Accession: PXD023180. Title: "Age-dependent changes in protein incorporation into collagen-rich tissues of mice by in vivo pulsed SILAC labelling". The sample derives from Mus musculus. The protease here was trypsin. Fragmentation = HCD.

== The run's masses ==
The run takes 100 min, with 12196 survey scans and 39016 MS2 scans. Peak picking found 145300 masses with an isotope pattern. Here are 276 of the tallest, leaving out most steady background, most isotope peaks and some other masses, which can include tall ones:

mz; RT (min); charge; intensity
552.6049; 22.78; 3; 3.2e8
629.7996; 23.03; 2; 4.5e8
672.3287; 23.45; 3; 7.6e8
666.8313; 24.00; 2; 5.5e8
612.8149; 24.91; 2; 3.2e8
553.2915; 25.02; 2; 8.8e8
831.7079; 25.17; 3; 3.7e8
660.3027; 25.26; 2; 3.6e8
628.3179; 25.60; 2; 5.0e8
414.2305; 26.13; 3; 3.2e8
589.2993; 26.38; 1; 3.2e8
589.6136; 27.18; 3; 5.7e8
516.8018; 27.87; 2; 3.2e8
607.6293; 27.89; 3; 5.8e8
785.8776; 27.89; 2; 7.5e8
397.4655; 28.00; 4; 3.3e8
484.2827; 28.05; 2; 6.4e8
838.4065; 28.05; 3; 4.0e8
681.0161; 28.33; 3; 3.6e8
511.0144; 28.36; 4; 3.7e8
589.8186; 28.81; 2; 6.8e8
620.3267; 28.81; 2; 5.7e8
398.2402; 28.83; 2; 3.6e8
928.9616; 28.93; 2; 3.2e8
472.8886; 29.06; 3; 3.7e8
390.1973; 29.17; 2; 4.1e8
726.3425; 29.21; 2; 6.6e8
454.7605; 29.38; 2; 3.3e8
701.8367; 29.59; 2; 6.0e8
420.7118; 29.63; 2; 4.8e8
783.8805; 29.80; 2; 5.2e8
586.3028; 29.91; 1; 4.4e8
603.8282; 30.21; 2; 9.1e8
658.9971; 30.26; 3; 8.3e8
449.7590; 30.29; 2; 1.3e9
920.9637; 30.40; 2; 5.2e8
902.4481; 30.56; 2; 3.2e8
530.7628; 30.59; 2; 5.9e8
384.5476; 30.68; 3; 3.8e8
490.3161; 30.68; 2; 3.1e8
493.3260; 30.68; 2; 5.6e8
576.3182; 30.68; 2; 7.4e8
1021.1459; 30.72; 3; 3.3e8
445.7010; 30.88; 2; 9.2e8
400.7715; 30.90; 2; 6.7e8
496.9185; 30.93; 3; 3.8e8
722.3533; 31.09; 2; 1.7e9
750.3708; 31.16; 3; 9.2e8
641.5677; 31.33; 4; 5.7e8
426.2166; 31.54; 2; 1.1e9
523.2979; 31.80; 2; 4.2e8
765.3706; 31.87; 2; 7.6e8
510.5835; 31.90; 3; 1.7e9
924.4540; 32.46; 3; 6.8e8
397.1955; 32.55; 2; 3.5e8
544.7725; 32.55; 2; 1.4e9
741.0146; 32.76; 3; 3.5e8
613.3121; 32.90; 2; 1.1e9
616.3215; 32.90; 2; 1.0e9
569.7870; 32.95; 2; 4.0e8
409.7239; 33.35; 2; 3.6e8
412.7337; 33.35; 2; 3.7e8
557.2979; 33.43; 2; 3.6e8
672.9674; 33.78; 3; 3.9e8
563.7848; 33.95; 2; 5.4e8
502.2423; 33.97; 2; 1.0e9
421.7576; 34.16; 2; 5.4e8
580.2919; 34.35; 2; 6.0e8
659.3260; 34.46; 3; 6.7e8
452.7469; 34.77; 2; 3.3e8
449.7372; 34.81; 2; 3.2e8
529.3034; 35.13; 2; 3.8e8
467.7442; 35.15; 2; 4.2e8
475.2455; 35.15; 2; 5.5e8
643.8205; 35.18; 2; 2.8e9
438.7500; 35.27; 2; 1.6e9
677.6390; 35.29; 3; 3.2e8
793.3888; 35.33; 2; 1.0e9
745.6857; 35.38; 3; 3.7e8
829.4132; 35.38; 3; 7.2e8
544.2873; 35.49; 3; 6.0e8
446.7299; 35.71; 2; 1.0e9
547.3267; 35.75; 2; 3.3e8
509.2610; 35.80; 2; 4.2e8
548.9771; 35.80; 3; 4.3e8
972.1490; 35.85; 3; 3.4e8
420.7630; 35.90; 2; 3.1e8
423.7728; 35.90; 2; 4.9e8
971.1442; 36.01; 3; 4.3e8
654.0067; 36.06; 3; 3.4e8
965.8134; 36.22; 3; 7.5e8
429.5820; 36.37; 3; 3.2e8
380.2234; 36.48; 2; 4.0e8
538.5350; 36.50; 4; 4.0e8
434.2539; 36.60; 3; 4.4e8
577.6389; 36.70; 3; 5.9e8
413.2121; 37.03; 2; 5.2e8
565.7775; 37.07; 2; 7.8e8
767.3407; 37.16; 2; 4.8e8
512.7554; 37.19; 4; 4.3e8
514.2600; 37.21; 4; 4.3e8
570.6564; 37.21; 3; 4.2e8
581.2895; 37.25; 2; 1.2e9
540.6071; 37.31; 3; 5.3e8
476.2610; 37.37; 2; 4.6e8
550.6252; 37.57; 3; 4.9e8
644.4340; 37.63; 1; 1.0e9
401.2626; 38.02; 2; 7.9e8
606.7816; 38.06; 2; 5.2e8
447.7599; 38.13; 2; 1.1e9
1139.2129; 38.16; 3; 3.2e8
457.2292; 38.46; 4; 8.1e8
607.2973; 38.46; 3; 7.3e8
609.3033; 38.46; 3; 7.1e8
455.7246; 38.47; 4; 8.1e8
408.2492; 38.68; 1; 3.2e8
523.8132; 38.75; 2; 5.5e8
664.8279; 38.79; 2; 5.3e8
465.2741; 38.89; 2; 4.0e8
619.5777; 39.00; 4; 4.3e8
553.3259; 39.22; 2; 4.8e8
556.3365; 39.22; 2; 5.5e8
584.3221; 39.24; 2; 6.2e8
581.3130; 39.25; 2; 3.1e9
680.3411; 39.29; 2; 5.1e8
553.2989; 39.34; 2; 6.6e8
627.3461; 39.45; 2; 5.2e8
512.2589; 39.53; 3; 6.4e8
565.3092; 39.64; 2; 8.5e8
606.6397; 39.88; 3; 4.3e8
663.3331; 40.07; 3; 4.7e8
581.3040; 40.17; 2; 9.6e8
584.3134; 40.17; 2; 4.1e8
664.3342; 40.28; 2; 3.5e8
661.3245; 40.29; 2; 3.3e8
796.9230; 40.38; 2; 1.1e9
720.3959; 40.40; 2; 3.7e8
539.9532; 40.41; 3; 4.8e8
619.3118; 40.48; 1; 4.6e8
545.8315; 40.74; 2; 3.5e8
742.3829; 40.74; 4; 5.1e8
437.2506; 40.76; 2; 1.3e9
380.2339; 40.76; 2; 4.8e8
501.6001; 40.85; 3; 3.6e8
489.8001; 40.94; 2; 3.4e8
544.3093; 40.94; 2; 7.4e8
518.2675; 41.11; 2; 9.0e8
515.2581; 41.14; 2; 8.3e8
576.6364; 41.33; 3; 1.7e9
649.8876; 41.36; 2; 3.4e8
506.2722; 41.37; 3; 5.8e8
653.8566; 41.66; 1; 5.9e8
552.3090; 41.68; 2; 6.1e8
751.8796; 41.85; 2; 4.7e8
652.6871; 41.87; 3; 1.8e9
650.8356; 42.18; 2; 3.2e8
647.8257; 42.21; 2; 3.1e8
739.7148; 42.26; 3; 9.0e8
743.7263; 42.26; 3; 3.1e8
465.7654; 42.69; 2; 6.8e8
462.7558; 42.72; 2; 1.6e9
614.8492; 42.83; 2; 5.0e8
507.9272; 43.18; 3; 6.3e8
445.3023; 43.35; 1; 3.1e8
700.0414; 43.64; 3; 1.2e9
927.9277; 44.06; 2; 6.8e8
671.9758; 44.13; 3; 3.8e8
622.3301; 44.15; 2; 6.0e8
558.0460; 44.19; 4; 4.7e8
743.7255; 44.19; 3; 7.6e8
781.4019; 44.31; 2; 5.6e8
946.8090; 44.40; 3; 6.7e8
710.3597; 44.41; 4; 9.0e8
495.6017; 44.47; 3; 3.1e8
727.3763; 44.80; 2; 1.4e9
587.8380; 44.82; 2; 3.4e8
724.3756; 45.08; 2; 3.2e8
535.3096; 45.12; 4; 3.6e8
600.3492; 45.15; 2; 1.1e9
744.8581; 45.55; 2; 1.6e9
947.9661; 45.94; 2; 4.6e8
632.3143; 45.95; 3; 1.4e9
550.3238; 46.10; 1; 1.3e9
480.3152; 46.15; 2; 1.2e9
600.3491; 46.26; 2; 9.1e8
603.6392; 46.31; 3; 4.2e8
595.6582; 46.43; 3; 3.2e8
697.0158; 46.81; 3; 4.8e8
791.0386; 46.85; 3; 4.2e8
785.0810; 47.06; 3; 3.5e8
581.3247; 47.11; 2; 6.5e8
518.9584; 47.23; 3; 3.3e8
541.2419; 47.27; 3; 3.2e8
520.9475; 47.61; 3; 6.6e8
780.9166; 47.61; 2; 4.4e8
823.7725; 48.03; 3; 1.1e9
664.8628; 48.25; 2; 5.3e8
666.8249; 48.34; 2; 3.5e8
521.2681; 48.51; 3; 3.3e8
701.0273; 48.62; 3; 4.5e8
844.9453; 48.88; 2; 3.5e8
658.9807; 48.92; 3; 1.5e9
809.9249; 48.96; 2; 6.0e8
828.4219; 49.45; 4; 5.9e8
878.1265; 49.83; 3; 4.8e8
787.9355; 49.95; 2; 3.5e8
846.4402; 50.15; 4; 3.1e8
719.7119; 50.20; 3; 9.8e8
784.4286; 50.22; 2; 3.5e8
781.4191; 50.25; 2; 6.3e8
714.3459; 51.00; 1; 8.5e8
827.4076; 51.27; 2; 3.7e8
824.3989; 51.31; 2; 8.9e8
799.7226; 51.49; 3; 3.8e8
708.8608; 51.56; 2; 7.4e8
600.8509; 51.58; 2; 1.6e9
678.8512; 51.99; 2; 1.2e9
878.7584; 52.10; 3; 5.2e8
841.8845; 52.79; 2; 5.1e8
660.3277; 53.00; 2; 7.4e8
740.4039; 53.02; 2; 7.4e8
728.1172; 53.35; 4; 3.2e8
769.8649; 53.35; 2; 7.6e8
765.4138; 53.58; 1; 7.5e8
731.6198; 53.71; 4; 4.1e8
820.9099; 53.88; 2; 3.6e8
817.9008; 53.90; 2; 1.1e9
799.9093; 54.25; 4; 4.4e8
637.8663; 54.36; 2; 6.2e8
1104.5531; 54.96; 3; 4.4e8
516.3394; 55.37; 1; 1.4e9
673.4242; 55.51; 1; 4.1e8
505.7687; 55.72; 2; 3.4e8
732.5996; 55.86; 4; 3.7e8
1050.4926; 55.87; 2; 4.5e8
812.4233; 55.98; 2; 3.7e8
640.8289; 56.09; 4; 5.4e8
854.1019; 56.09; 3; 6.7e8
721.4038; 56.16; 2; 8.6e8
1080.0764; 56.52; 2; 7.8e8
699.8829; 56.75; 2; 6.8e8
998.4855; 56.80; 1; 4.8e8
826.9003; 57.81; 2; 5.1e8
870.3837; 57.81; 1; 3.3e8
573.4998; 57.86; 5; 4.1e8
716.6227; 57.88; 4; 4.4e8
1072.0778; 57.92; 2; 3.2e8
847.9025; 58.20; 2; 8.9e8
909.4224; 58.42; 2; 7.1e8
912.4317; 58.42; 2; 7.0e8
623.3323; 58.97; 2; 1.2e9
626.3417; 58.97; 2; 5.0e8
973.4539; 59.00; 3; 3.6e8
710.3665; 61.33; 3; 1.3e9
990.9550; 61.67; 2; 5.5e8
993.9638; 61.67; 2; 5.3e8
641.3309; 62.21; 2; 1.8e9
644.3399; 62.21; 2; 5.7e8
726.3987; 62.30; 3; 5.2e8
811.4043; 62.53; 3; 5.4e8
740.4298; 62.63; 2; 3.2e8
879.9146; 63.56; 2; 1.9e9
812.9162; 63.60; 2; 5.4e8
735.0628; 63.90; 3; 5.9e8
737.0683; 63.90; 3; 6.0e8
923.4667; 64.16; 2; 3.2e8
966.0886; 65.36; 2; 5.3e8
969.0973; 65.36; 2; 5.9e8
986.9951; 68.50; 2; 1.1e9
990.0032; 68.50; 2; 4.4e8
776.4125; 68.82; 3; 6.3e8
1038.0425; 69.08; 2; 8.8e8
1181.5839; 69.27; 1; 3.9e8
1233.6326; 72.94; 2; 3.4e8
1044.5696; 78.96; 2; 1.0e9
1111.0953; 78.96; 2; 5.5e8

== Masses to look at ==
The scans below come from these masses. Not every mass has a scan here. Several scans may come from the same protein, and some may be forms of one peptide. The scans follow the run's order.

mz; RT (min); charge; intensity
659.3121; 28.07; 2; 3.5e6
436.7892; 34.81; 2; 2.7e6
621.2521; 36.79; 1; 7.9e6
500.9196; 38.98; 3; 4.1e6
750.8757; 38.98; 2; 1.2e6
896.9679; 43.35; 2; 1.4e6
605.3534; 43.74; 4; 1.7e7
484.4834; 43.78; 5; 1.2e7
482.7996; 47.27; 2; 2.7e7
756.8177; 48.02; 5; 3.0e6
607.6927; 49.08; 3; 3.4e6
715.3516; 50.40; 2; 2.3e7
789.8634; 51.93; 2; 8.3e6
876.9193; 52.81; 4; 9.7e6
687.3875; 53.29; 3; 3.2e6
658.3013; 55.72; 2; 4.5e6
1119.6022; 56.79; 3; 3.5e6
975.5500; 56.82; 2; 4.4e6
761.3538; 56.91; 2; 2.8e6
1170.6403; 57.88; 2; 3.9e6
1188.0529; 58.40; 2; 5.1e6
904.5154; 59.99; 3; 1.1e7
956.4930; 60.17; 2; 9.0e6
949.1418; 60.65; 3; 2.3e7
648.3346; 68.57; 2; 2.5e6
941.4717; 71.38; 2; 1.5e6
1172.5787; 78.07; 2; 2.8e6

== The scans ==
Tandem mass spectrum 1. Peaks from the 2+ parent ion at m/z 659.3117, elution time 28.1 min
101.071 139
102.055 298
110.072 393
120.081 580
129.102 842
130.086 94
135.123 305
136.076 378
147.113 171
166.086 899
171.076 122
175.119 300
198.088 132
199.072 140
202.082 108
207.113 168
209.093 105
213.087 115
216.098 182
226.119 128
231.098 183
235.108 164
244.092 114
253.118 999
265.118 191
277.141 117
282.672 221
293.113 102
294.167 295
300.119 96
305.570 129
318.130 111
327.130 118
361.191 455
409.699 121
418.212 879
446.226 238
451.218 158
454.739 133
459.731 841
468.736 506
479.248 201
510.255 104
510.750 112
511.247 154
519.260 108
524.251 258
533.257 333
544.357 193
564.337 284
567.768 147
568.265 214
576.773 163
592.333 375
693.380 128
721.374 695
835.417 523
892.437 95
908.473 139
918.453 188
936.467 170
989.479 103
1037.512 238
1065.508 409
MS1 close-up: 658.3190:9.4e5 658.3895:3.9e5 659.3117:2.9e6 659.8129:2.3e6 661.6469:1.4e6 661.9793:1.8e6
Fragment matches: y(1) +F 166.086; y(2) +S 253.118; b(2) +HR 294.167; b(4) +AN 479.248; b(5) +I 592.333; b(6) +E 721.374; b(6)(2+) 361.191; b(7) +N 835.417; b(7)(2+) 418.212; b(8) +T 936.467; b(8)(2+) 468.736; b(9) +E 1065.508; b(9)(2+) 533.257; b(10)(2+) +S 576.773; y(2)-H2O 235.108; b(2)-NH3 277.141; b(7)-NH3(2+) 409.699; b(8)-H2O 918.453; b(8)-H2O(2+) 459.731; b(9)-H2O(2+) 524.251; b(10)-H2O(2+) 567.768; b(10)-NH3(2+) 568.265; a(5) 564.337; a(6) 693.380; a(8) 908.473; a(9) 1037.512; int(NT-H2O) 198.088; int(TE-H2O) 213.087; int(NT) 216.098; int(TE) 231.098; int(EN) 244.092; int(TES-H2O) 300.119; int(TES) 318.130; Imm-E 102.055; Imm-H 110.072; Imm-F 120.081
Proposed sequence: HRANIENTESF (firm)

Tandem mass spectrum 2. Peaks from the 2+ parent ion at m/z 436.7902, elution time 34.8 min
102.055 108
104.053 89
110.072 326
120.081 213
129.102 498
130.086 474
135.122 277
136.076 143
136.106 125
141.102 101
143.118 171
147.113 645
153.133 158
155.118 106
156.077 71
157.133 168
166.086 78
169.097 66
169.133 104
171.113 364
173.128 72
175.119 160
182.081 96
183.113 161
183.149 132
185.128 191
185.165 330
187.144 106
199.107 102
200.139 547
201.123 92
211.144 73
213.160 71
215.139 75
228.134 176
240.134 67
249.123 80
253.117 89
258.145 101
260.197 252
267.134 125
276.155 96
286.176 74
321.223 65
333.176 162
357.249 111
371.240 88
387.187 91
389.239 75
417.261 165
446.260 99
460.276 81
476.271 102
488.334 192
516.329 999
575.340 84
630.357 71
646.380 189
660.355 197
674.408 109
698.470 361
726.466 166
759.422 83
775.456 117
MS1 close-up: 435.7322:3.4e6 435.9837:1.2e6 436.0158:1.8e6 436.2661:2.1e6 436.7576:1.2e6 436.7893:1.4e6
Fragment matches: y(1) +K 147.113; y(2) +I 260.197; y(3) +P 357.249; b(3) +RLF 417.261; b(4) +V 516.329; b(6) +PI 726.466; y(1)-H2O 129.102; y(1)-NH3 130.086; a(4) 488.334; a(6) 698.470; Imm-F 120.081
Proposed sequence: RLFVPIK (tentative); or RIFVPIK (tentative)

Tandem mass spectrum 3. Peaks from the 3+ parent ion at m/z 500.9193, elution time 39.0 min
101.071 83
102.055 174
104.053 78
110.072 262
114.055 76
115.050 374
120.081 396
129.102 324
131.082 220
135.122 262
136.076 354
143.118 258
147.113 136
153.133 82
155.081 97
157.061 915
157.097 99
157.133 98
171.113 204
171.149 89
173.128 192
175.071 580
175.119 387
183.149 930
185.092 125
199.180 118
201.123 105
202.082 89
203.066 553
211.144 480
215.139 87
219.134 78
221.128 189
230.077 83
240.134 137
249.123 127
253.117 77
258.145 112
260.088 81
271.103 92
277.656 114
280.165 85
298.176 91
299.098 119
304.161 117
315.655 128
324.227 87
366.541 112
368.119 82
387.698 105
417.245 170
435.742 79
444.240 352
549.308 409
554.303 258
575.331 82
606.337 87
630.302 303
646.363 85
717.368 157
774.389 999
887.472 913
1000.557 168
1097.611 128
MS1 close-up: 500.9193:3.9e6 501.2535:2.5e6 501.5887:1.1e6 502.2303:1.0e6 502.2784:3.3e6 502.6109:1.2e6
Fragment matches: y(1) +R 175.119; y(2) +E 304.161; y(3) +I 417.245; y(4) +H 554.303; y(4)(2+) 277.656; y(5) +Y 717.368; y(6) +G 774.389; y(6)(2+) 387.698; y(7) +L 887.472; y(7)(2+) 444.240; y(8) +I 1000.557; y(9) +P 1097.611; y(9)(2+) 549.308; b(2) +SD 203.066; b(3) +G 260.088; b(4)-H2O 299.098; a(2) 175.071; int(GG) 115.050; int(LG-CO) 143.118; int(SP-CO) 157.097; int(LG) 171.113; int(PI-CO) 183.149; int(SP) 185.092; int(GGS) 202.082; int(PI) 211.144; int(DGG) 230.077; int(SPI-H2O) 280.165; int(SPI) 298.176; int(PIL) 324.227; Imm-E 102.055; Imm-H 110.072; Imm-Y 136.076
Proposed sequence: SDGGSPILGYHIER (firm)

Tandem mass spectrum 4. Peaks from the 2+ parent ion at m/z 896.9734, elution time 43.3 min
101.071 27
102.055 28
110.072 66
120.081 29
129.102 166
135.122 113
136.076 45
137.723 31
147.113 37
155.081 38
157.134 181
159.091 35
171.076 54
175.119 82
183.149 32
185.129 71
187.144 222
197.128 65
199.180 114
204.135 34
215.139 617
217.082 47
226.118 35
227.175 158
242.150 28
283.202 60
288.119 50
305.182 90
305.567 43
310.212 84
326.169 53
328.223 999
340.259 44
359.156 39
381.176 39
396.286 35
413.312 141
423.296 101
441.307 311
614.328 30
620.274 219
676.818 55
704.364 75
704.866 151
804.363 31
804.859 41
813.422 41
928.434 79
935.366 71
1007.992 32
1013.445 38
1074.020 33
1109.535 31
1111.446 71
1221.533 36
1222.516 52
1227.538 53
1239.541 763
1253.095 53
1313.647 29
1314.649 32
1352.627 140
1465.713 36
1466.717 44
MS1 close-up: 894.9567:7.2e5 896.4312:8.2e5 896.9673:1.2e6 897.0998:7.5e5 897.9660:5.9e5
Fragment matches: y(1) +K 147.113; y(2) +G 204.135; y(3) +T 305.182; y(8) 1013.445; y(10) +PE 1239.541; y(10)(2+) 620.274; y(11) +I 1352.627; y(11)(2+) 676.818; y(12) +I 1465.713; b(2) +TL 215.139; b(3) +L 328.223; b(4) +I 441.307; y(1)-H2O 129.102; y(10)-H2O 1221.533; y(10)-NH3 1222.516; b(2)-H2O 197.128; b(3)-H2O 310.212; b(4)-H2O 423.296; a(2) 187.144; a(4) 413.312; int(LL-CO) 199.180; int(DT) 217.082; int(LL) 227.175; int(LLI) 340.259; Imm-E 102.055; Imm-Y 136.076; y(12)+i 1466.717
Proposed sequence: TLLIIPEC(+57.02)NRYDTGK (good)

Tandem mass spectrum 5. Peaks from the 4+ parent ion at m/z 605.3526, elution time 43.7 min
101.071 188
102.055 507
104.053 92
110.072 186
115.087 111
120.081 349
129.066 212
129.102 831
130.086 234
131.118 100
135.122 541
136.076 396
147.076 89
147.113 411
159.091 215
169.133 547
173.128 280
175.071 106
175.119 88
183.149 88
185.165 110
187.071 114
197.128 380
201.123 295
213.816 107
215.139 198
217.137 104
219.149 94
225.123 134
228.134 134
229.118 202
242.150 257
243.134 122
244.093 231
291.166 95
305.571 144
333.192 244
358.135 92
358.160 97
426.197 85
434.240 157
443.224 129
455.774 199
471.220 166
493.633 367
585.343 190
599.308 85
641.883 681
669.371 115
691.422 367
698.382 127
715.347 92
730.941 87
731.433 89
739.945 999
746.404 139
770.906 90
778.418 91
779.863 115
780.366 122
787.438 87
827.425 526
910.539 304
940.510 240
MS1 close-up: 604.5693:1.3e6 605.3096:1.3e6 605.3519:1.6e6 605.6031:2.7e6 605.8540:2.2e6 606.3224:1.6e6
Fragment matches: y(1) +K 147.113; y(2) +W 333.192; y(3) +T 434.240; y(10)(2+) 585.343; y(11)(2+) +L 641.883; y(12)(2+) +V 691.422; y(13)(2+) +P 739.945; y(13)(3+) 493.633; y(16)(2+) +VEI 910.539; b(2) +AG 129.066; b(3) +D 244.093; b(4) +N 358.135; b(5) +I 471.220; b(7) +KV 698.382; b(8) +E 827.425; b(9) +I 940.510; y(1)-H2O 129.102; y(1)-NH3 130.086; y(13)-H2O(2+) 730.941; y(13)-NH3(2+) 731.433; a(2) 101.071; a(5) 443.224; int(PV-CO) 169.133; int(TV-CO) 173.128; int(PV) 197.128; int(TV) 201.123; int(EI-CO) 215.139; int(EI-H2O) 225.123; int(NI) 228.134; int(VE) 229.118; int(EI) 243.134; Imm-E 102.055; Imm-W 159.091
Proposed sequence: AGDNIKVEIPVLGRPKPTVTWK (firm)

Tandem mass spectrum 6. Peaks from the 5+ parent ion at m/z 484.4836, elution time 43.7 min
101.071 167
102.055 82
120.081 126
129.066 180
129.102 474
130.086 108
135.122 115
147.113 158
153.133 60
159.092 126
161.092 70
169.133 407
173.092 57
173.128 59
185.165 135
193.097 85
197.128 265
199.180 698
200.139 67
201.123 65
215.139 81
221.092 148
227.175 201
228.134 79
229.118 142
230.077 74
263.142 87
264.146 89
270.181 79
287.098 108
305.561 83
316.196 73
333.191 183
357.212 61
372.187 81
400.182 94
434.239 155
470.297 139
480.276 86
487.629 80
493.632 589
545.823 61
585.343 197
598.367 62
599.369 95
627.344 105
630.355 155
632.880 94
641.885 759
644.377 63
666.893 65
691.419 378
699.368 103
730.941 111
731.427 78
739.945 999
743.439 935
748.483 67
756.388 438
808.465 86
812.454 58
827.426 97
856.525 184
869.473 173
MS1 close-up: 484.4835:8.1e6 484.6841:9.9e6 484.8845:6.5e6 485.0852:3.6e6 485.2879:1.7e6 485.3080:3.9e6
Same neutral mass as scan 5, in a different charge state and at about the same time. Recurring here: scan 5's y(1), y(2), y(3), y(10)(2+), y(11)(2+), y(12)(2+), y(13)(2+) and y(13)(3+).
Fragment matches: y(1) +K 147.113; y(2) +W 333.191; y(3) +T 434.239; y(10)(2+) 585.343; y(11)(2+) +L 641.885; y(12)(2+) +V 691.419; y(13)(2+) +P 739.945; y(13)(3+) 493.632; b(2) +AG 129.066; b(8) 827.426; y(1)-H2O 129.102; y(1)-NH3 130.086; y(11)-H2O(2+) 632.880; y(13)-H2O(2+) 730.941; y(13)-NH3(2+) 731.427; a(2) 101.071; int(VLG) 270.181; int(GDN) 287.098; int(KVE) 357.212; int(GDNI) 400.182; int(IKVE) 470.297; Imm-E 102.055; Imm-W 159.092
Proposed sequence: AGDNIKVEIPVLGRPKPTVTWK (good)

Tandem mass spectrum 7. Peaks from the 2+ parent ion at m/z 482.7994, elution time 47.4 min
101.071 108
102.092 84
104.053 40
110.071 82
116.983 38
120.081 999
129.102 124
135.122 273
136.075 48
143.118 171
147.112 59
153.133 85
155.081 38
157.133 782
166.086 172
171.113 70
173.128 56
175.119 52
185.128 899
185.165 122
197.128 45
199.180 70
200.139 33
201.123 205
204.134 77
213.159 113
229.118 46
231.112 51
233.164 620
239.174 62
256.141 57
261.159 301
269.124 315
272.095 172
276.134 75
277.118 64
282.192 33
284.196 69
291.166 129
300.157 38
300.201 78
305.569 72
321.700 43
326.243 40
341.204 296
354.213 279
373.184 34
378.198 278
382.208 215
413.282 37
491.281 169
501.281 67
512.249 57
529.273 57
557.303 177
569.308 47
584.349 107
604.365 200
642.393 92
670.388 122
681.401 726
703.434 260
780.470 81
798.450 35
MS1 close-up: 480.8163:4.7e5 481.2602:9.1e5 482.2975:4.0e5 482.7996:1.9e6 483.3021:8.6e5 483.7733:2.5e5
Fragment matches: y(1) +K(+6.02) 153.133; y(2) +F 300.201; y(3) +I 413.282; y(5) +GN 584.349; y(6) +P 681.401; y(6)(2+) 341.204; y(7) +V 780.470; b(2) +AL 185.128; b(3) +V 284.196; y(1)-H2O 135.122; y(2)-H2O 282.192; a(2) 157.133; int(PGN) 269.124; int(PGNI) 382.208; int(PGNIF) 529.273; Imm-F 120.081
Proposed sequence: ALVPGNIFK(+6.02) (firm)

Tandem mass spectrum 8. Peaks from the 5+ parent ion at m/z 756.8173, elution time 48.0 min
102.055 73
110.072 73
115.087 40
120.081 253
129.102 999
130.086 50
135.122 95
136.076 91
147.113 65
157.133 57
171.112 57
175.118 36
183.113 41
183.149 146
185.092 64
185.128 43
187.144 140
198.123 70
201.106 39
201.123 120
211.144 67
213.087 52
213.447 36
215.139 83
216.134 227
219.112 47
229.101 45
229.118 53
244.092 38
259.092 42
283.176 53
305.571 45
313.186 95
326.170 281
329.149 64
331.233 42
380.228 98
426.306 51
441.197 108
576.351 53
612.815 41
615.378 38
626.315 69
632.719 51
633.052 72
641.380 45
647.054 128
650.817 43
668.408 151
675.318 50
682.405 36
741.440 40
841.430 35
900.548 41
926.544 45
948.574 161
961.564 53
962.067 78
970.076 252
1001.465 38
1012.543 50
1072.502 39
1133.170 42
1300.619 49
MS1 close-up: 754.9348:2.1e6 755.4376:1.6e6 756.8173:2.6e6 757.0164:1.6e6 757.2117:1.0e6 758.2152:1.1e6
Fragment matches: y(1) +K 147.113; y(3) +AL 331.233; y(6) +HTV 668.408; y(12)(2+) 682.405; y(18)(2+) 970.076; y(18)(3+) 647.054; b(2) +SK 216.134; b(3) +P 313.186; y(1)-H2O 129.102; y(1)-NH3 130.086; y(18)-NH3(2+) 961.564; b(2)-H2O 198.123; int(PGK) 283.176; int(LDP) 326.170; int(PPGK) 380.228; int(DPID) 441.197; int(PPGKPV) 576.351; int(PSKPSE) 626.315; int(PMFALD) 675.318; Imm-E 102.055; Imm-H 110.072; Imm-F 120.081; y(18)-NH3(2+)+i 962.067
Proposed sequence: SKPSKPSEPMFALDPIDPPGKPVPLN(+0.98)ITRHTVALK at M+1 (tentative)

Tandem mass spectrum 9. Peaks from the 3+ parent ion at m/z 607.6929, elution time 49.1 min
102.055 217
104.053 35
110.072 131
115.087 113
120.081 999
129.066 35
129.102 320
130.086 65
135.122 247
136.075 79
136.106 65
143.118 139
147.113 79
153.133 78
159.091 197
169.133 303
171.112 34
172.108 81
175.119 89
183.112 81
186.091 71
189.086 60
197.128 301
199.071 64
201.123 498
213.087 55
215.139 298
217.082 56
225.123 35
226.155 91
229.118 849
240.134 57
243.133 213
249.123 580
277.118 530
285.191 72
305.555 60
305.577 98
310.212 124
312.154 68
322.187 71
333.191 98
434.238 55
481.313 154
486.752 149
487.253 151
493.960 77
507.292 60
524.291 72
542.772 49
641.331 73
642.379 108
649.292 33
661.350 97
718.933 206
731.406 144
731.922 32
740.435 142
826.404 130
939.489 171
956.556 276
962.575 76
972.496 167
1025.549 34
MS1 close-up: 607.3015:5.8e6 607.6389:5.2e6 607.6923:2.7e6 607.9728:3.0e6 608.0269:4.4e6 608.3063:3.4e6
Against scan 5, the neutral mass is about 597.32 Da lighter. Recurring here: that scan's y(1), y(2) and y(3).
Fragment matches: y(1) +K 147.113; y(2) +W 333.191; y(3) +T 434.238; y(6) +PTV 731.406; y(8) +PK 956.556; y(11)(2+) +LGR(+0.98) 642.379; y(13)(2+) +PV 740.435; y(13)(3+) 493.960; b(2) +VE 229.118; b(9) 962.575; y(1)-H2O 129.102; y(1)-NH3 130.086; y(13)-NH3(2+) 731.922; a(2) 201.123; int(IPV) 310.212; Imm-E 102.055; Imm-W 159.091
Proposed sequence: VEIPVLGR(+0.98)PKPTVTWK (fair)

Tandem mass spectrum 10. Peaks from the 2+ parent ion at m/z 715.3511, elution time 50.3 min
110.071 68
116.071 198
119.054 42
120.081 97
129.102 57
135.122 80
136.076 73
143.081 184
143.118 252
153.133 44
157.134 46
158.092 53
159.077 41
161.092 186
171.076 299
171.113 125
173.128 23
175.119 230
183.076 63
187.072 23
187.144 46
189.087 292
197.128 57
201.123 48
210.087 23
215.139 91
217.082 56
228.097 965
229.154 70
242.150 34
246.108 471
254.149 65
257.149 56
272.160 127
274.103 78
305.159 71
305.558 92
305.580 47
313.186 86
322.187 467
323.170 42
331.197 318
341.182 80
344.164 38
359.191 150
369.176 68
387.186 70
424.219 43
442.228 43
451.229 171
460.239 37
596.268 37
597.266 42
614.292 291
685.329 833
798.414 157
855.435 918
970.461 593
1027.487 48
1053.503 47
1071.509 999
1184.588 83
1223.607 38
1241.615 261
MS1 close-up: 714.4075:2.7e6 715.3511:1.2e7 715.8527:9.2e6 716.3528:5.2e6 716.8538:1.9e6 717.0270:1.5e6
Fragment matches: y(1) +R 175.119; y(2) +F 322.187; y(3) +E 451.229; y(4) +Y 614.292; y(5) +A 685.329; y(6) +I 798.414; y(7) +G 855.435; y(8) +D 970.461; y(9) +T 1071.509; y(10) +L 1184.588; y(11) +G 1241.615; b(2) +ST 189.087; b(3) +G 246.108; b(4) +L 359.191; b(5) +T 460.239; y(1)-NH3 158.092; y(2)-NH3 305.159; y(4)-NH3 597.266; y(9)-H2O 1053.503; y(11)-H2O 1223.607; b(2)-H2O 171.076; b(3)-H2O 228.097; b(4)-H2O 341.182; b(5)-H2O 442.228; a(2) 161.092; a(4) 331.197; int(GL-CO) 143.118; int(TG) 159.077; int(GL) 171.113; int(LT-CO) 187.144; int(LT-H2O) 197.128; int(LT) 215.139; int(TD) 217.082; int(GIA) 242.150; int(TGL-H2O) 254.149; int(TGL) 272.160; int(TDG) 274.103; int(GLTD) 387.186; Imm-F 120.081; Imm-Y 136.076
Proposed sequence: STGLTDGIAYEFR (firm)

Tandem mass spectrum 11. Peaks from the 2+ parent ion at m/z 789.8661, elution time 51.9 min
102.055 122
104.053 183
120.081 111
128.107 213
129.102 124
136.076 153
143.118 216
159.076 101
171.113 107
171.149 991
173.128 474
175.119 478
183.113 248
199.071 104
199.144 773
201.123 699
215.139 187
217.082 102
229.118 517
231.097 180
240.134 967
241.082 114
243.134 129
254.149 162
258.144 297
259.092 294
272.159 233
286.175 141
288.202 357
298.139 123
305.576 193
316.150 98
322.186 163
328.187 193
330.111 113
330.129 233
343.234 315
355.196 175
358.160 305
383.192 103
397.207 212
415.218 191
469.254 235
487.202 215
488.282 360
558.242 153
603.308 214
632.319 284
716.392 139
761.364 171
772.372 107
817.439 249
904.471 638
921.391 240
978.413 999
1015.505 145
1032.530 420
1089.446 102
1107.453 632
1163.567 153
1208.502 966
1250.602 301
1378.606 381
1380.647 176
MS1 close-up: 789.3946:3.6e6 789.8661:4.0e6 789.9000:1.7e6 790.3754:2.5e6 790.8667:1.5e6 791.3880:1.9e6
Fragment matches: y(1) +R 175.119; y(2) +F 322.186; y(3) +F 469.254; y(4) +Y 632.319; y(5) +E 761.364; y(6) +C(+57.02) 921.391; y(7) +G 978.413; y(8) +E 1107.453; y(9) +T 1208.502; y(11) +GL 1378.606; b(2) +VT 201.123; b(3) +G 258.144; y(8)-H2O 1089.446; b(2)-H2O 183.113; b(3)-H2O 240.134; a(2) 173.128; int(GL-CO) 143.118; int(TG) 159.076; int(GL) 171.113; int(LT) 215.139; int(TE) 231.097; int(TGL-H2O) 254.149; int(TGL) 272.159; Imm-E 102.055; Imm-F 120.081; Imm-Y 136.076
Proposed sequence: VTGLTEGC(+57.02)EYFFR (firm)
Likely co-fragmented peptide: VVESMQSTLDAEIR (2+, m/z 789.40): b(2) 199.144; y(2) 288.202; b(3) 328.187; b(4) 415.218; y(4) 488.282; y(5) 603.308; y(6) 716.392; y(7) 817.439; y(8) 904.471; y(9) 1032.530; y(10) 1163.567; y(11) 1250.602

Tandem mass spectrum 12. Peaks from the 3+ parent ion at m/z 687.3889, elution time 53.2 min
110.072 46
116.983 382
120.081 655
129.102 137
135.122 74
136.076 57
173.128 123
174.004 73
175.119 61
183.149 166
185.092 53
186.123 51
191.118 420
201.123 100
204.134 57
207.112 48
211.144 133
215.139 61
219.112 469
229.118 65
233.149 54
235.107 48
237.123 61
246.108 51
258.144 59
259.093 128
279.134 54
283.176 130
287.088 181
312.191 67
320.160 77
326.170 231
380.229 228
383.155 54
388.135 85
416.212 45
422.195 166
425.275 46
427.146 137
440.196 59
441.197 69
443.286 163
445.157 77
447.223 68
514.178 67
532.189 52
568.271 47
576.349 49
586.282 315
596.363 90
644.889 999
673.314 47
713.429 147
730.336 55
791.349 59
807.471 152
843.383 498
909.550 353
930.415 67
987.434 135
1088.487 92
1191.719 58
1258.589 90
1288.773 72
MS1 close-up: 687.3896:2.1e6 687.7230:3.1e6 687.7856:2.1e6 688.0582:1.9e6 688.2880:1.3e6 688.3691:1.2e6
Fragment matches: y(1) +R 175.119; y(6) 713.429; y(8) +PV 909.550; y(11) +PGK 1191.719; y(11)(2+) 596.363; y(12) +P 1288.773; y(12)(2+) 644.889; y(15)(2+) +PID 807.471; b(2) +FA 219.112; b(4) +LD 447.223; y(3)-H2O(2+) 186.123; a(2) 191.118; int(PGK) 283.176; int(LDP) 326.170; int(PPGK) 380.229; int(DPID) 441.197; int(PPGKPV) 576.349; Imm-F 120.081
Proposed sequence: FALDPIDPPGKPVPLNITR (good)

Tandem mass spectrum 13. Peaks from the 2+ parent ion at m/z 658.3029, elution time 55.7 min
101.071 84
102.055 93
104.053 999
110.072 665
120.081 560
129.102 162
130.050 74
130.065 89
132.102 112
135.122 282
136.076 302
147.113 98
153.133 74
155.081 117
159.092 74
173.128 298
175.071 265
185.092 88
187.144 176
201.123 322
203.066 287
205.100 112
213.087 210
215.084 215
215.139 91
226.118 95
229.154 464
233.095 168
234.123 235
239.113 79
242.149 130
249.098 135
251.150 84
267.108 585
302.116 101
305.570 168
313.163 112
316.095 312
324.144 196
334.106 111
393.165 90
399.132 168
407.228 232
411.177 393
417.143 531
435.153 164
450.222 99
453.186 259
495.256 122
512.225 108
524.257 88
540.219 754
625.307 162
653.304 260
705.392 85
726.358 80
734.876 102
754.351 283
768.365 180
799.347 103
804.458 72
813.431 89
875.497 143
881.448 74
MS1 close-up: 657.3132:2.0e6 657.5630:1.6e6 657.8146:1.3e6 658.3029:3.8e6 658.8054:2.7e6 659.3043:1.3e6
Fragment matches: y(1) +L 132.102; y(2) +P 229.154; y(4) +HE 495.256; y(6) +SW 768.365; y(7) +I 881.448; b(2) +DS 203.066; b(3) +M 334.106; b(4) +T 435.153; b(3)-H2O 316.095; b(4)-H2O 417.143; a(2) 175.071; int(SWH-H2O) 393.165; int(SWH) 411.177; int(WHE) 453.186; int(ISWH) 524.257; int(SWHE) 540.219; Imm-E 102.055; Imm-M 104.053; Imm-H 110.072; Imm-W 159.092
Proposed sequence: DSMTISWHEPL (firm)

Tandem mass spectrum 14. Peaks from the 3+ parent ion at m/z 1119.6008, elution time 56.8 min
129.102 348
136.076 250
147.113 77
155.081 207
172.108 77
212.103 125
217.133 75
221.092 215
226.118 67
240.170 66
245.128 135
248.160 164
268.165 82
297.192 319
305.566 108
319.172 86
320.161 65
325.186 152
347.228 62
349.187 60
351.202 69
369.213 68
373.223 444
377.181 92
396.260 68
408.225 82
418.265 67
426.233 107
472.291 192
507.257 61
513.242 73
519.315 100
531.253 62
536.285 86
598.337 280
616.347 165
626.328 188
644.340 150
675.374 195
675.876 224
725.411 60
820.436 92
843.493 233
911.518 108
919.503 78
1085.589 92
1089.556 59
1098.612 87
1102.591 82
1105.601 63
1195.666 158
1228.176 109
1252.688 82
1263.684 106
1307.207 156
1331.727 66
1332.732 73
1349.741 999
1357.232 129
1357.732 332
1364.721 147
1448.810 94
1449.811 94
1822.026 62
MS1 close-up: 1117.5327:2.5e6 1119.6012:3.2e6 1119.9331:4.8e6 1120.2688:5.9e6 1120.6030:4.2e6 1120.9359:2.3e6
Fragment matches: y(1) +K 147.113; y(2) +T 248.160; y(3) +V 347.228; y(4) +A 418.265; y(5) +T 519.315; y(8) +PQV 843.493; y(11) +PGT 1098.612; y(12) +P 1195.666; y(12)(2+) 598.337; y(13) +G 1252.688; y(14) +P 1349.741; y(14)(2+) 675.374; y(15) +V 1448.810; y(27)(2+) 1357.232; b(2) +YG 221.092; b(3) +V 320.161; b(4) +G 377.181; b(6) +PG 531.253; b(7) +I 644.340; b(12) 1089.556; y(1)-H2O 129.102; y(14)-H2O 1331.727; b(6)-H2O 513.242; b(7)-H2O 626.328; a(4) 349.187; a(7) 616.347; int(GP) 155.081; int(GPG) 212.103; int(PF-CO) 217.133; int(PQ) 226.118; int(PF) 245.128; int(PGI) 268.165; int(PQV) 325.186; int(VPGP) 351.202; int(PGIT) 369.213; int(PFK) 373.223; int(TPQV) 426.233; int(PFKV) 472.291; int(PGPPGT) 507.257; int(YPFK) 536.285; Imm-Y 136.076; y(14)(2+)+i 675.876; y(14)-H2O+i 1332.732; y(27)(2+)+i 1357.732; y(15)+i 1449.811
Proposed sequence: YGVGPGITSASVVANYPFKVPGPPGTPQVTAVTK (firm)

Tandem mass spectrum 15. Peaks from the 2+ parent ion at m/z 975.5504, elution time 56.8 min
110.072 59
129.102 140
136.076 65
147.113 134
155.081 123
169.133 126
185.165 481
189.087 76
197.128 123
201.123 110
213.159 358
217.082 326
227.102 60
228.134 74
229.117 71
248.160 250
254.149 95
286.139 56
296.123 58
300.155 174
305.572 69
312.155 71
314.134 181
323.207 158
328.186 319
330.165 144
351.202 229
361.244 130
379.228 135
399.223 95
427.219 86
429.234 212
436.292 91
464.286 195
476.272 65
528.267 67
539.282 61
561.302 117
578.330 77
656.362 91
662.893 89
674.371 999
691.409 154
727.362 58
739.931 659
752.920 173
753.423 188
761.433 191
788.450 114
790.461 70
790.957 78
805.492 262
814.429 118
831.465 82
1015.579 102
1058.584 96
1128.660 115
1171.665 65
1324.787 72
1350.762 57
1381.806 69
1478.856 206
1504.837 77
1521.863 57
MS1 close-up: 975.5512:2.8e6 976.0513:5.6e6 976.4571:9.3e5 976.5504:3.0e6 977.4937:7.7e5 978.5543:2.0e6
Fragment matches: y(1) +K 147.113; y(2) +T 248.160; y(3) +I 361.244; y(4) +D 476.272; y(6) +PT 674.371; y(9) +NLR(+0.98) 1058.584; y(10) +L 1171.665; y(14) 1521.863; y(14)(2+) 761.433; b(2) +VL 213.159; b(3) +D 328.186; b(4) +T 429.234; y(1)-H2O 129.102; y(6)-H2O 656.362; y(7)-NH3 814.429; y(12)-NH3 1350.762; y(14)-NH3 1504.837; y(14)-NH3(2+) 752.920; a(2) 185.165; int(PG) 155.081; int(PV-CO) 169.133; int(DT-CO) 189.087; int(PV) 197.128; int(LD-CO) 201.123; int(DT) 217.082; int(LN) 228.134; int(LD) 229.117; int(GPV) 254.149; int(DTP-H2O) 296.123; int(LDT-H2O) 312.155; int(DTP) 314.134; int(LDT) 330.165; int(PGPV) 351.202; int(LDTP) 427.219; int(PGPVL) 464.286; int(PTDIT) 528.267; int(PGPVLN) 578.330; y(14)-NH3(2+)+i 753.423
Proposed sequence: VLDTPGPVLNLR(+0.98)PTDITK (good)

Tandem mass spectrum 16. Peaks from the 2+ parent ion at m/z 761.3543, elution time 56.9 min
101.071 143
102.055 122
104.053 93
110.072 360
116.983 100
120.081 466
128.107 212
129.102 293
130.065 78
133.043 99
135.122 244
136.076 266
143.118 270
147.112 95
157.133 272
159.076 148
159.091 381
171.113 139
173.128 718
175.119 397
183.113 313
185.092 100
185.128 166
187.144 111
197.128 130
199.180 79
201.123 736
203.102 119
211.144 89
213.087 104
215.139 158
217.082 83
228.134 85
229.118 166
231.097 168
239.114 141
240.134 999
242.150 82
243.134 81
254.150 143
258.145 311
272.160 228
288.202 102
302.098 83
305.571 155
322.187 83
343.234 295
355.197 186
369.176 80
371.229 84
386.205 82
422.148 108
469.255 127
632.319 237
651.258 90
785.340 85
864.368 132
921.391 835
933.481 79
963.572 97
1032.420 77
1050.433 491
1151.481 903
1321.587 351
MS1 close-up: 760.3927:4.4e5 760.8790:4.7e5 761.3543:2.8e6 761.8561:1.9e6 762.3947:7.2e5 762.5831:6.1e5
Against scan 11, the neutral mass is about 57.02 Da lighter. The peaks in common include that scan's b(2), b(3), y(1), y(2), y(3) and y(4). Moved by the same mass: that scan's y(6) to 864.368, y(7) to 921.391, y(8) to 1050.433, y(9) to 1151.481, y(11) to 1321.587.
Fragment matches: y(1) +R 175.119; y(2) +F 322.187; y(3) +F 469.255; y(4) +Y 632.319; y(6) +CE 864.368; y(7) +G 921.391; y(8) +E 1050.433; y(9) +T 1151.481; y(11) +GL 1321.587; b(2) +VT 201.123; b(3) +G 258.145; b(4) +L 371.229; y(8)-H2O 1032.420; b(2)-H2O 183.113; b(3)-H2O 240.134; a(2) 173.128; a(4) 343.234; int(GL-CO) 143.118; int(TG) 159.076; int(GL) 171.113; int(LT-CO) 187.144; int(LT-H2O) 197.128; int(TE-CO) 203.102; int(TE-H2O) 213.087; int(LT) 215.139; int(TE) 231.097; int(TGL-H2O) 254.150; int(TGL) 272.160; Imm-E 102.055; Imm-F 120.081; Imm-Y 136.076
Proposed sequence: VTGLTEGCEYFFR (firm)

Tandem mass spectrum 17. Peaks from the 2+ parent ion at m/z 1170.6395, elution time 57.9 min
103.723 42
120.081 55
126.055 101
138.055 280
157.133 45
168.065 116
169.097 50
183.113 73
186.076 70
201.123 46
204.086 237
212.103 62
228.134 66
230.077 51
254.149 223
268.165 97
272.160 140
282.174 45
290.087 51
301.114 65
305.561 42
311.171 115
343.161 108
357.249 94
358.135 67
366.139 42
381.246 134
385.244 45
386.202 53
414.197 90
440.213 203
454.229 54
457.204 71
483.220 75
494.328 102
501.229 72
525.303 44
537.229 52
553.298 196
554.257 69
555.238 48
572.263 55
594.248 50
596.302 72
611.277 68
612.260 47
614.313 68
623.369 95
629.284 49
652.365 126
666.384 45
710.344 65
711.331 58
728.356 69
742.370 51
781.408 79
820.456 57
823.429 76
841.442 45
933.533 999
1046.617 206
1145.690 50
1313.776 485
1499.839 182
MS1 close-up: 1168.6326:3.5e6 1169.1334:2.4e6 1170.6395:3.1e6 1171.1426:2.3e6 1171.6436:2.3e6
Fragment matches: y(2) +EK(+6.02) 282.174; y(3) +V 381.246; y(4) +I 494.328; y(5) +E 623.369; y(8) +PNV 933.533; y(9) +I 1046.617; y(10) +V 1145.690; y(12) +PA 1313.776; y(14) +GE 1499.839; b(2) +IS 201.123; b(3) +A 272.160; b(4) +I 385.244; b(6) +ND 614.313; b(8) +AG 742.370; b(9) +V 841.442; b(2)-H2O 183.113; b(3)-H2O 254.149; b(6)-H2O 596.302; b(9)-H2O 823.429; a(4) 357.249; int(PA) 169.097; int(PN) 212.103; int(IN) 228.134; int(ND) 230.077; int(PAV) 268.165; int(NDA) 301.114; int(PNV) 311.171; int(IND) 343.161; int(NDAG) 358.135; int(SAIN) 386.202; int(AIND) 414.197; int(PNVE) 440.213; int(PNVEI) 553.298; int(PNVEIV) 652.365
Proposed sequence: ISAINDAGVGEPAVIPNVEIVEK(+6.02) (firm)

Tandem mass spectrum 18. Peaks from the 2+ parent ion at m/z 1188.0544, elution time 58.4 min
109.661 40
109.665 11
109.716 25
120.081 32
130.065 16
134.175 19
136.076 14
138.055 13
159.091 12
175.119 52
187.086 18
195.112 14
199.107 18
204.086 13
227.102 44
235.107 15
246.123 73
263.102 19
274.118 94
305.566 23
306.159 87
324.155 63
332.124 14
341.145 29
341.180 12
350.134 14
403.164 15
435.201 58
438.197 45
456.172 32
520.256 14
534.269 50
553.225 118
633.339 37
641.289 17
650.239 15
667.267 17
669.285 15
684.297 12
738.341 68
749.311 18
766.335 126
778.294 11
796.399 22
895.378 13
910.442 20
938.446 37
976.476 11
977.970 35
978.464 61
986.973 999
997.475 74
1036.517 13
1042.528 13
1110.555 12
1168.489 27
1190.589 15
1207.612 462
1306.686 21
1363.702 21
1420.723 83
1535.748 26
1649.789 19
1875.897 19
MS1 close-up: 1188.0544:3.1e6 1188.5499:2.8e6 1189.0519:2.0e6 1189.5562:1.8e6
Fragment matches: y(1) +R 175.119; y(2) +M 306.159; y(3) +E 435.201; y(4) +V 534.269; y(5) +V 633.339; y(6) +Y 796.399; y(7) +N 910.442; y(8) +S 997.475; y(9) +I 1110.555; y(10) +P 1207.612; y(11) +V 1306.686; y(12) +G 1363.702; y(13) +G 1420.723; y(14) +D 1535.748; y(15) +N 1649.789; y(17) +PE 1875.897; y(17)(2+) 938.446; y(18)(2+) +P 986.973; b(2) +SW 274.118; b(3) +E 403.164; b(11) 1168.489; y(10)-NH3 1190.589; y(18)-H2O(2+) 977.970; y(18)-NH3(2+) 978.464; a(2) 246.123; int(PP) 195.112; int(EP-CO) 199.107; int(EP) 227.102; int(EPP) 324.155; int(PEN) 341.145; int(PPEN) 438.197; int(PEND) 456.172; int(PPEND) 553.225; Imm-Y 136.076; Imm-W 159.091
Proposed sequence: SWEPPENDGGVPISNYVVEMR (firm)

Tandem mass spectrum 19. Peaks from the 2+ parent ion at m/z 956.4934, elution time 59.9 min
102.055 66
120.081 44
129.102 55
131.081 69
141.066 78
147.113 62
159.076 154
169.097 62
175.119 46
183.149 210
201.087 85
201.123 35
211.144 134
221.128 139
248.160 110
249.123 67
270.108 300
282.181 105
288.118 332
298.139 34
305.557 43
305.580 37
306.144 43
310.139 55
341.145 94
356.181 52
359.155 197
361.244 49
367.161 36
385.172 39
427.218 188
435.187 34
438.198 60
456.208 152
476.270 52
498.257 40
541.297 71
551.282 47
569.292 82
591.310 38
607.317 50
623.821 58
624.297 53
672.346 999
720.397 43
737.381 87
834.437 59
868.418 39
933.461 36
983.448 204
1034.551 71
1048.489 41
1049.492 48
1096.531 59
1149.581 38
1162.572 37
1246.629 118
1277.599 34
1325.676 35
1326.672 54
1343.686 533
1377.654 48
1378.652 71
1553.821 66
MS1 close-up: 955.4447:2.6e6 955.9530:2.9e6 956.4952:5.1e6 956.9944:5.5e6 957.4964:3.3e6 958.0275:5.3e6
Fragment matches: y(1) +K 147.113; y(2) +T 248.160; y(3) +I 361.244; y(4) +D 476.270; y(6) +IM 720.397; y(7) +N 834.437; y(9) +SL 1034.551; y(10) +D 1149.581; y(11) +P 1246.629; y(11)(2+) 623.821; y(12) +P 1343.686; y(12)(2+) 672.346; y(14) +PL 1553.821; b(2) +AS 159.076; b(3) +E 288.118; b(4) +A 359.155; b(5) +P 456.208; b(6) +L 569.292; y(1)-H2O 129.102; y(12)-H2O 1325.676; b(2)-H2O 141.066; b(3)-H2O 270.108; b(4)-H2O 341.145; b(5)-H2O 438.198; b(6)-H2O 551.282; a(2) 131.081; a(6) 541.297; int(AP) 169.097; int(PL-CO) 183.149; int(EA) 201.087; int(SL) 201.123; int(PL) 211.144; int(APL) 282.181; int(EAP) 298.139; int(PPD) 310.139; int(SEAP) 385.172; int(PPDSLN) 624.297; Imm-E 102.055; y(12)-H2O+i 1326.672
Proposed sequence: ASEAPLPPDSLNIMDITK (firm)

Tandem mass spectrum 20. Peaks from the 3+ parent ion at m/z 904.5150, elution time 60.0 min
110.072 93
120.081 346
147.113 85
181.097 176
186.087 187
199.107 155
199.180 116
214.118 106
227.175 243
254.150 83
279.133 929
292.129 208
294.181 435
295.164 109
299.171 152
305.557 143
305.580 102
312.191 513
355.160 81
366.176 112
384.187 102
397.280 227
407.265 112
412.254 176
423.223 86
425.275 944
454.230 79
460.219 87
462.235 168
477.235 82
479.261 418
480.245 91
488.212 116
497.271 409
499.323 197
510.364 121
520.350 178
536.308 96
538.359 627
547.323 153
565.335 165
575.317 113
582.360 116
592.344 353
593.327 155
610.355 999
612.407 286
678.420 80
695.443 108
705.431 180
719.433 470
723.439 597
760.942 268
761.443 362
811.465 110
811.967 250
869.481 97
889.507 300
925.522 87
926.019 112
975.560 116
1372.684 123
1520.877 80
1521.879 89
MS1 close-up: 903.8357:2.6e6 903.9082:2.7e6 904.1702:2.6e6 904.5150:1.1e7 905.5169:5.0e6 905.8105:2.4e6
Fragment matches: y(1) +K 147.113; y(14) 1520.877; y(14)(2+) 760.942; y(15)(2+) +T 811.465; y(17)(2+) +LD 925.522; b(3) +SGF 292.129; b(5)-NH3 488.212; Imm-F 120.081; y(14)(2+)+i 761.443; y(15)(2+)+i 811.967; y(17)(2+)+i 926.019; y(14)+i 1521.879
Proposed sequence: SGFVNVRVLDTPGPVLNLRPTDITK at M+3 (tentative)

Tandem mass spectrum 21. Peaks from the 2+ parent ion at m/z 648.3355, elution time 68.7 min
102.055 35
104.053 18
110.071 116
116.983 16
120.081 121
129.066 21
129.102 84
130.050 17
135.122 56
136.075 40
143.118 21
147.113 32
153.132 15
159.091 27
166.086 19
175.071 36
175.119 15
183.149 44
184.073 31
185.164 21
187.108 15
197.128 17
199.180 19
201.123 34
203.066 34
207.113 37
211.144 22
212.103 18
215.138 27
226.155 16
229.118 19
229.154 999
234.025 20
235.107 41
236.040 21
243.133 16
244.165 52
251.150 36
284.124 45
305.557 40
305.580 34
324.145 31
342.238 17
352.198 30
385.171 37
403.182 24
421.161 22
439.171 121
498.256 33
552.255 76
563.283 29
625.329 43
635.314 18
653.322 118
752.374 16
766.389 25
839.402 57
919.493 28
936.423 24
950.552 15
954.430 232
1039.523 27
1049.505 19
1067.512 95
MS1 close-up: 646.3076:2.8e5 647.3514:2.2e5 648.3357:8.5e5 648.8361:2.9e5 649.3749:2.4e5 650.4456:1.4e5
Fragment matches: y(2) +PL 229.154; y(3) +L 342.238; b(2) +DS 203.066; b(4) +VT 403.182; b(6) +LH 653.322; b(7) +W 839.402; b(8) +D 954.430; b(9) +L 1067.512; y(2)-H2O 211.144; y(5)-H2O 625.329; b(3)-H2O 284.124; b(4)-H2O 385.171; b(5)-H2O 498.256; b(6)-H2O 635.314; b(8)-H2O 936.423; b(9)-H2O 1049.505; a(2) 175.071; a(9) 1039.523; int(SV) 187.108; int(TL-H2O) 197.128; int(VT) 201.123; int(TL) 215.138; int(DL) 229.118; int(LH) 251.150; int(HW) 324.145; int(TLH) 352.198; int(HWD) 439.171; int(LHWD) 552.255; Imm-H 110.071; Imm-W 159.091
Proposed sequence: DSVTLHWDLPL (firm)

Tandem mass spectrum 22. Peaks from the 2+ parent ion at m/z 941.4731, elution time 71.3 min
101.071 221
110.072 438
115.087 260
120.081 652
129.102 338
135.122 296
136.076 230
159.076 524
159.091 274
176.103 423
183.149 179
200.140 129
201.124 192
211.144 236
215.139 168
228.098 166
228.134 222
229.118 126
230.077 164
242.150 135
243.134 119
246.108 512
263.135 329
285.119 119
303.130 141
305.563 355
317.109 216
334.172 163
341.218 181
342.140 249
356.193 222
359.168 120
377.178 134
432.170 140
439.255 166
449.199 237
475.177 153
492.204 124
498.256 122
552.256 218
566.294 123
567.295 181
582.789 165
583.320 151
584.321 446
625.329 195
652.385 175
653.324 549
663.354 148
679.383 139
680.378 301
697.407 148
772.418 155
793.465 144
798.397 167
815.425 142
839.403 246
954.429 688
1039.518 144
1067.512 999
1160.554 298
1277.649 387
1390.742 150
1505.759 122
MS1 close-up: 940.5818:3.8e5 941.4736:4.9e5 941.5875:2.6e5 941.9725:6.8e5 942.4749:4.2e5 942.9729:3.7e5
Against scan 21, the neutral mass is about 586.28 Da heavier. Shared peaks include that scan's b(6), b(7), b(8) and b(9). Moved by the same mass: that scan's y(2) to 815.425 (y(8) here).
Fragment matches: y(1) +R(+0.98) 176.103; y(2) +S 263.135; y(4) +GG 377.178; y(5) +D 492.204; y(8) +PLI 815.425; b(6) 653.324; b(7) +W 839.403; b(8) +D 954.429; b(9) +L 1067.512; b(10)(2+) +P 582.789; b(11) +L 1277.649; b(12) +I 1390.742; b(13) +D 1505.759; y(1)-NH3 159.076; y(2)-NH3 246.108; y(3)-NH3 303.130; y(4)-H2O 359.168; y(5)-NH3 475.177; y(8)-NH3 798.397; b(5)-H2O 498.256; a(6) 625.329; a(9) 1039.518; int(LP-CO) 183.149; int(VT) 201.124; int(LP) 211.144; int(TL) 215.139; int(DL) 229.118; int(DGG) 230.077; int(DGGS) 317.109; int(DLPL) 439.255; int(LHWD) 552.256; Imm-H 110.072; Imm-W 159.091
Proposed sequence: DSVTLHWDLPLIDGGSR(+0.98) (good)

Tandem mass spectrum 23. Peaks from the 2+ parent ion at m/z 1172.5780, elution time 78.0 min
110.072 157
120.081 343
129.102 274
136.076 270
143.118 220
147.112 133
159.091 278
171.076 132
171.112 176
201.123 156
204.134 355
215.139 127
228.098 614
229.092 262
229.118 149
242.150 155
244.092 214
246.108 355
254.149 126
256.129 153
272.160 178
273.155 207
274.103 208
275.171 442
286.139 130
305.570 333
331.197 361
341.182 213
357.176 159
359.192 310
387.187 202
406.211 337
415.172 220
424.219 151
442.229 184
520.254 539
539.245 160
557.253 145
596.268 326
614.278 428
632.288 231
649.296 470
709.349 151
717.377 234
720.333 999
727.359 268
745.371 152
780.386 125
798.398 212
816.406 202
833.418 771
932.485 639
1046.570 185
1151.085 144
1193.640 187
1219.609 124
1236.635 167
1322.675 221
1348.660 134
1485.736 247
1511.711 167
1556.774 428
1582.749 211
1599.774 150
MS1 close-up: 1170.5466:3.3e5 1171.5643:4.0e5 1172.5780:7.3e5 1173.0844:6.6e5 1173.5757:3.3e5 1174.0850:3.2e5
Compared with scan 10, this peptide measures about 914.45 Da heavier. Shared peaks include that scan's b(3) and b(4). Shifted by that mass: scan 10's y(2) to 1236.635 (y(11) here), y(5) to 1599.774 (y(14) here).
Fragment matches: y(1) +K 147.112; y(2) +G 204.134; y(3) +A 275.171; y(4) +M 406.211; y(5) +N 520.254; y(6) +E 649.296; y(7) +A 720.333; y(8) +I 833.418; y(9) +V 932.485; y(11) +FR(+0.98) 1236.635; y(14) +AYE 1599.774; b(3) +STG 246.108; b(4) +L 359.192; b(7) +TDG 632.288; b(8) +I 745.371; b(9) +A 816.406; y(1)-H2O 129.102; y(11)-NH3 1219.609; y(12)-NH3 1348.660; y(14)-NH3 1582.749; b(2)-H2O 171.076; b(3)-H2O 228.098; b(4)-H2O 341.182; b(5)-H2O 442.229; b(6)-H2O 557.253; b(7)-H2O 614.278; b(8)-H2O 727.359; b(9)-H2O 798.398; a(4) 331.197; a(8) 717.377; int(GL-CO) 143.118; int(GL) 171.112; int(LT) 215.139; int(GIA) 242.150; int(EN) 244.092; int(TGL-H2O) 254.149; int(TGL) 272.160; int(TDG) 274.103; int(DGI) 286.139; int(DGIA) 357.176; int(GLTD) 387.187; Imm-F 120.081; Imm-Y 136.076
Proposed sequence: STGLTDGIAYEFR(+0.98)VIAENMAGK (good)

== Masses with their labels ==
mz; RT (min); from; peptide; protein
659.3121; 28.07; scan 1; HRANIENTESF; Ttn
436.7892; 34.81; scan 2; RLFVPIK (I or L uncertain); Ttn
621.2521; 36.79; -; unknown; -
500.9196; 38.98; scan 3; SDGGSPILGYHIER; Ttn
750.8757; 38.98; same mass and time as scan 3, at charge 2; SDGGSPILGYHIER; Ttn
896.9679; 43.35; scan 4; TLLIIPEC(+57.02)NRYDTGK; Ttn
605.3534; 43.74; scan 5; AGDNIKVEIPVLGRPKPTVTWK; Ttn
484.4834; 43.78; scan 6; AGDNIKVEIPVLGRPKPTVTWK; Ttn
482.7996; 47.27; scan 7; ALVPGNIFK(+6.02); Ttn
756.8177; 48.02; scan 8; SKPSKPSEPMFALDPIDPPGKPVPLN(+0.98)ITRHTVALK at M+1 (uncertain); Ttn, if the peptide is right
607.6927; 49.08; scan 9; VEIPVLGR(+0.98)PKPTVTWK (uncertain); Ttn, if the peptide is right
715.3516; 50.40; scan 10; STGLTDGIAYEFR; Ttn
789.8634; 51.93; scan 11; VTGLTEGC(+57.02)EYFFR; Ttn
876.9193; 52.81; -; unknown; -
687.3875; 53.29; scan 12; FALDPIDPPGKPVPLNITR; Ttn
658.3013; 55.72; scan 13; DSMTISWHEPL; Ttn
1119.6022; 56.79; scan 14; YGVGPGITSASVVANYPFKVPGPPGTPQVTAVTK; Ttn
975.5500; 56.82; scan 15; VLDTPGPVLNLR(+0.98)PTDITK; Ttn
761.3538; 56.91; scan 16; VTGLTEGCEYFFR; Ttn
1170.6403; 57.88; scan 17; ISAINDAGVGEPAVIPNVEIVEK(+6.02); Ttn
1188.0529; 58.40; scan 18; SWEPPENDGGVPISNYVVEMR; Ttn
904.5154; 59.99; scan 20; SGFVNVRVLDTPGPVLNLRPTDITK at M+3 (uncertain); Ttn, if the peptide is right
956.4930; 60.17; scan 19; ASEAPLPPDSLNIMDITK; Ttn
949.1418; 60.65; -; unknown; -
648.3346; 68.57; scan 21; DSVTLHWDLPL; Ttn
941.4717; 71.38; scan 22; DSVTLHWDLPLIDGGSR(+0.98); Ttn
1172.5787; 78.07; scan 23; STGLTDGIAYEFR(+0.98)VIAENMAGK; Ttn

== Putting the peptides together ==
- Scans 1, 2, 3, 4, 5, 6, 7, 10, 11, 12, 13, 14, 15, 16, 17, 18, 19, 21, 22 and 23: 18 peptides of Titin (Ttn, A2ASS6). These scans cover residues 22537-22559, 22584-22590, 22608-22633, 22653-22687, 22717-22729, 22750-22767, 22868-22889, 22968-22988, 23028-23086, 23100-23130 and 23141-23159 of its 35213 residues. Scans 8, 9 and 20 may belong here too.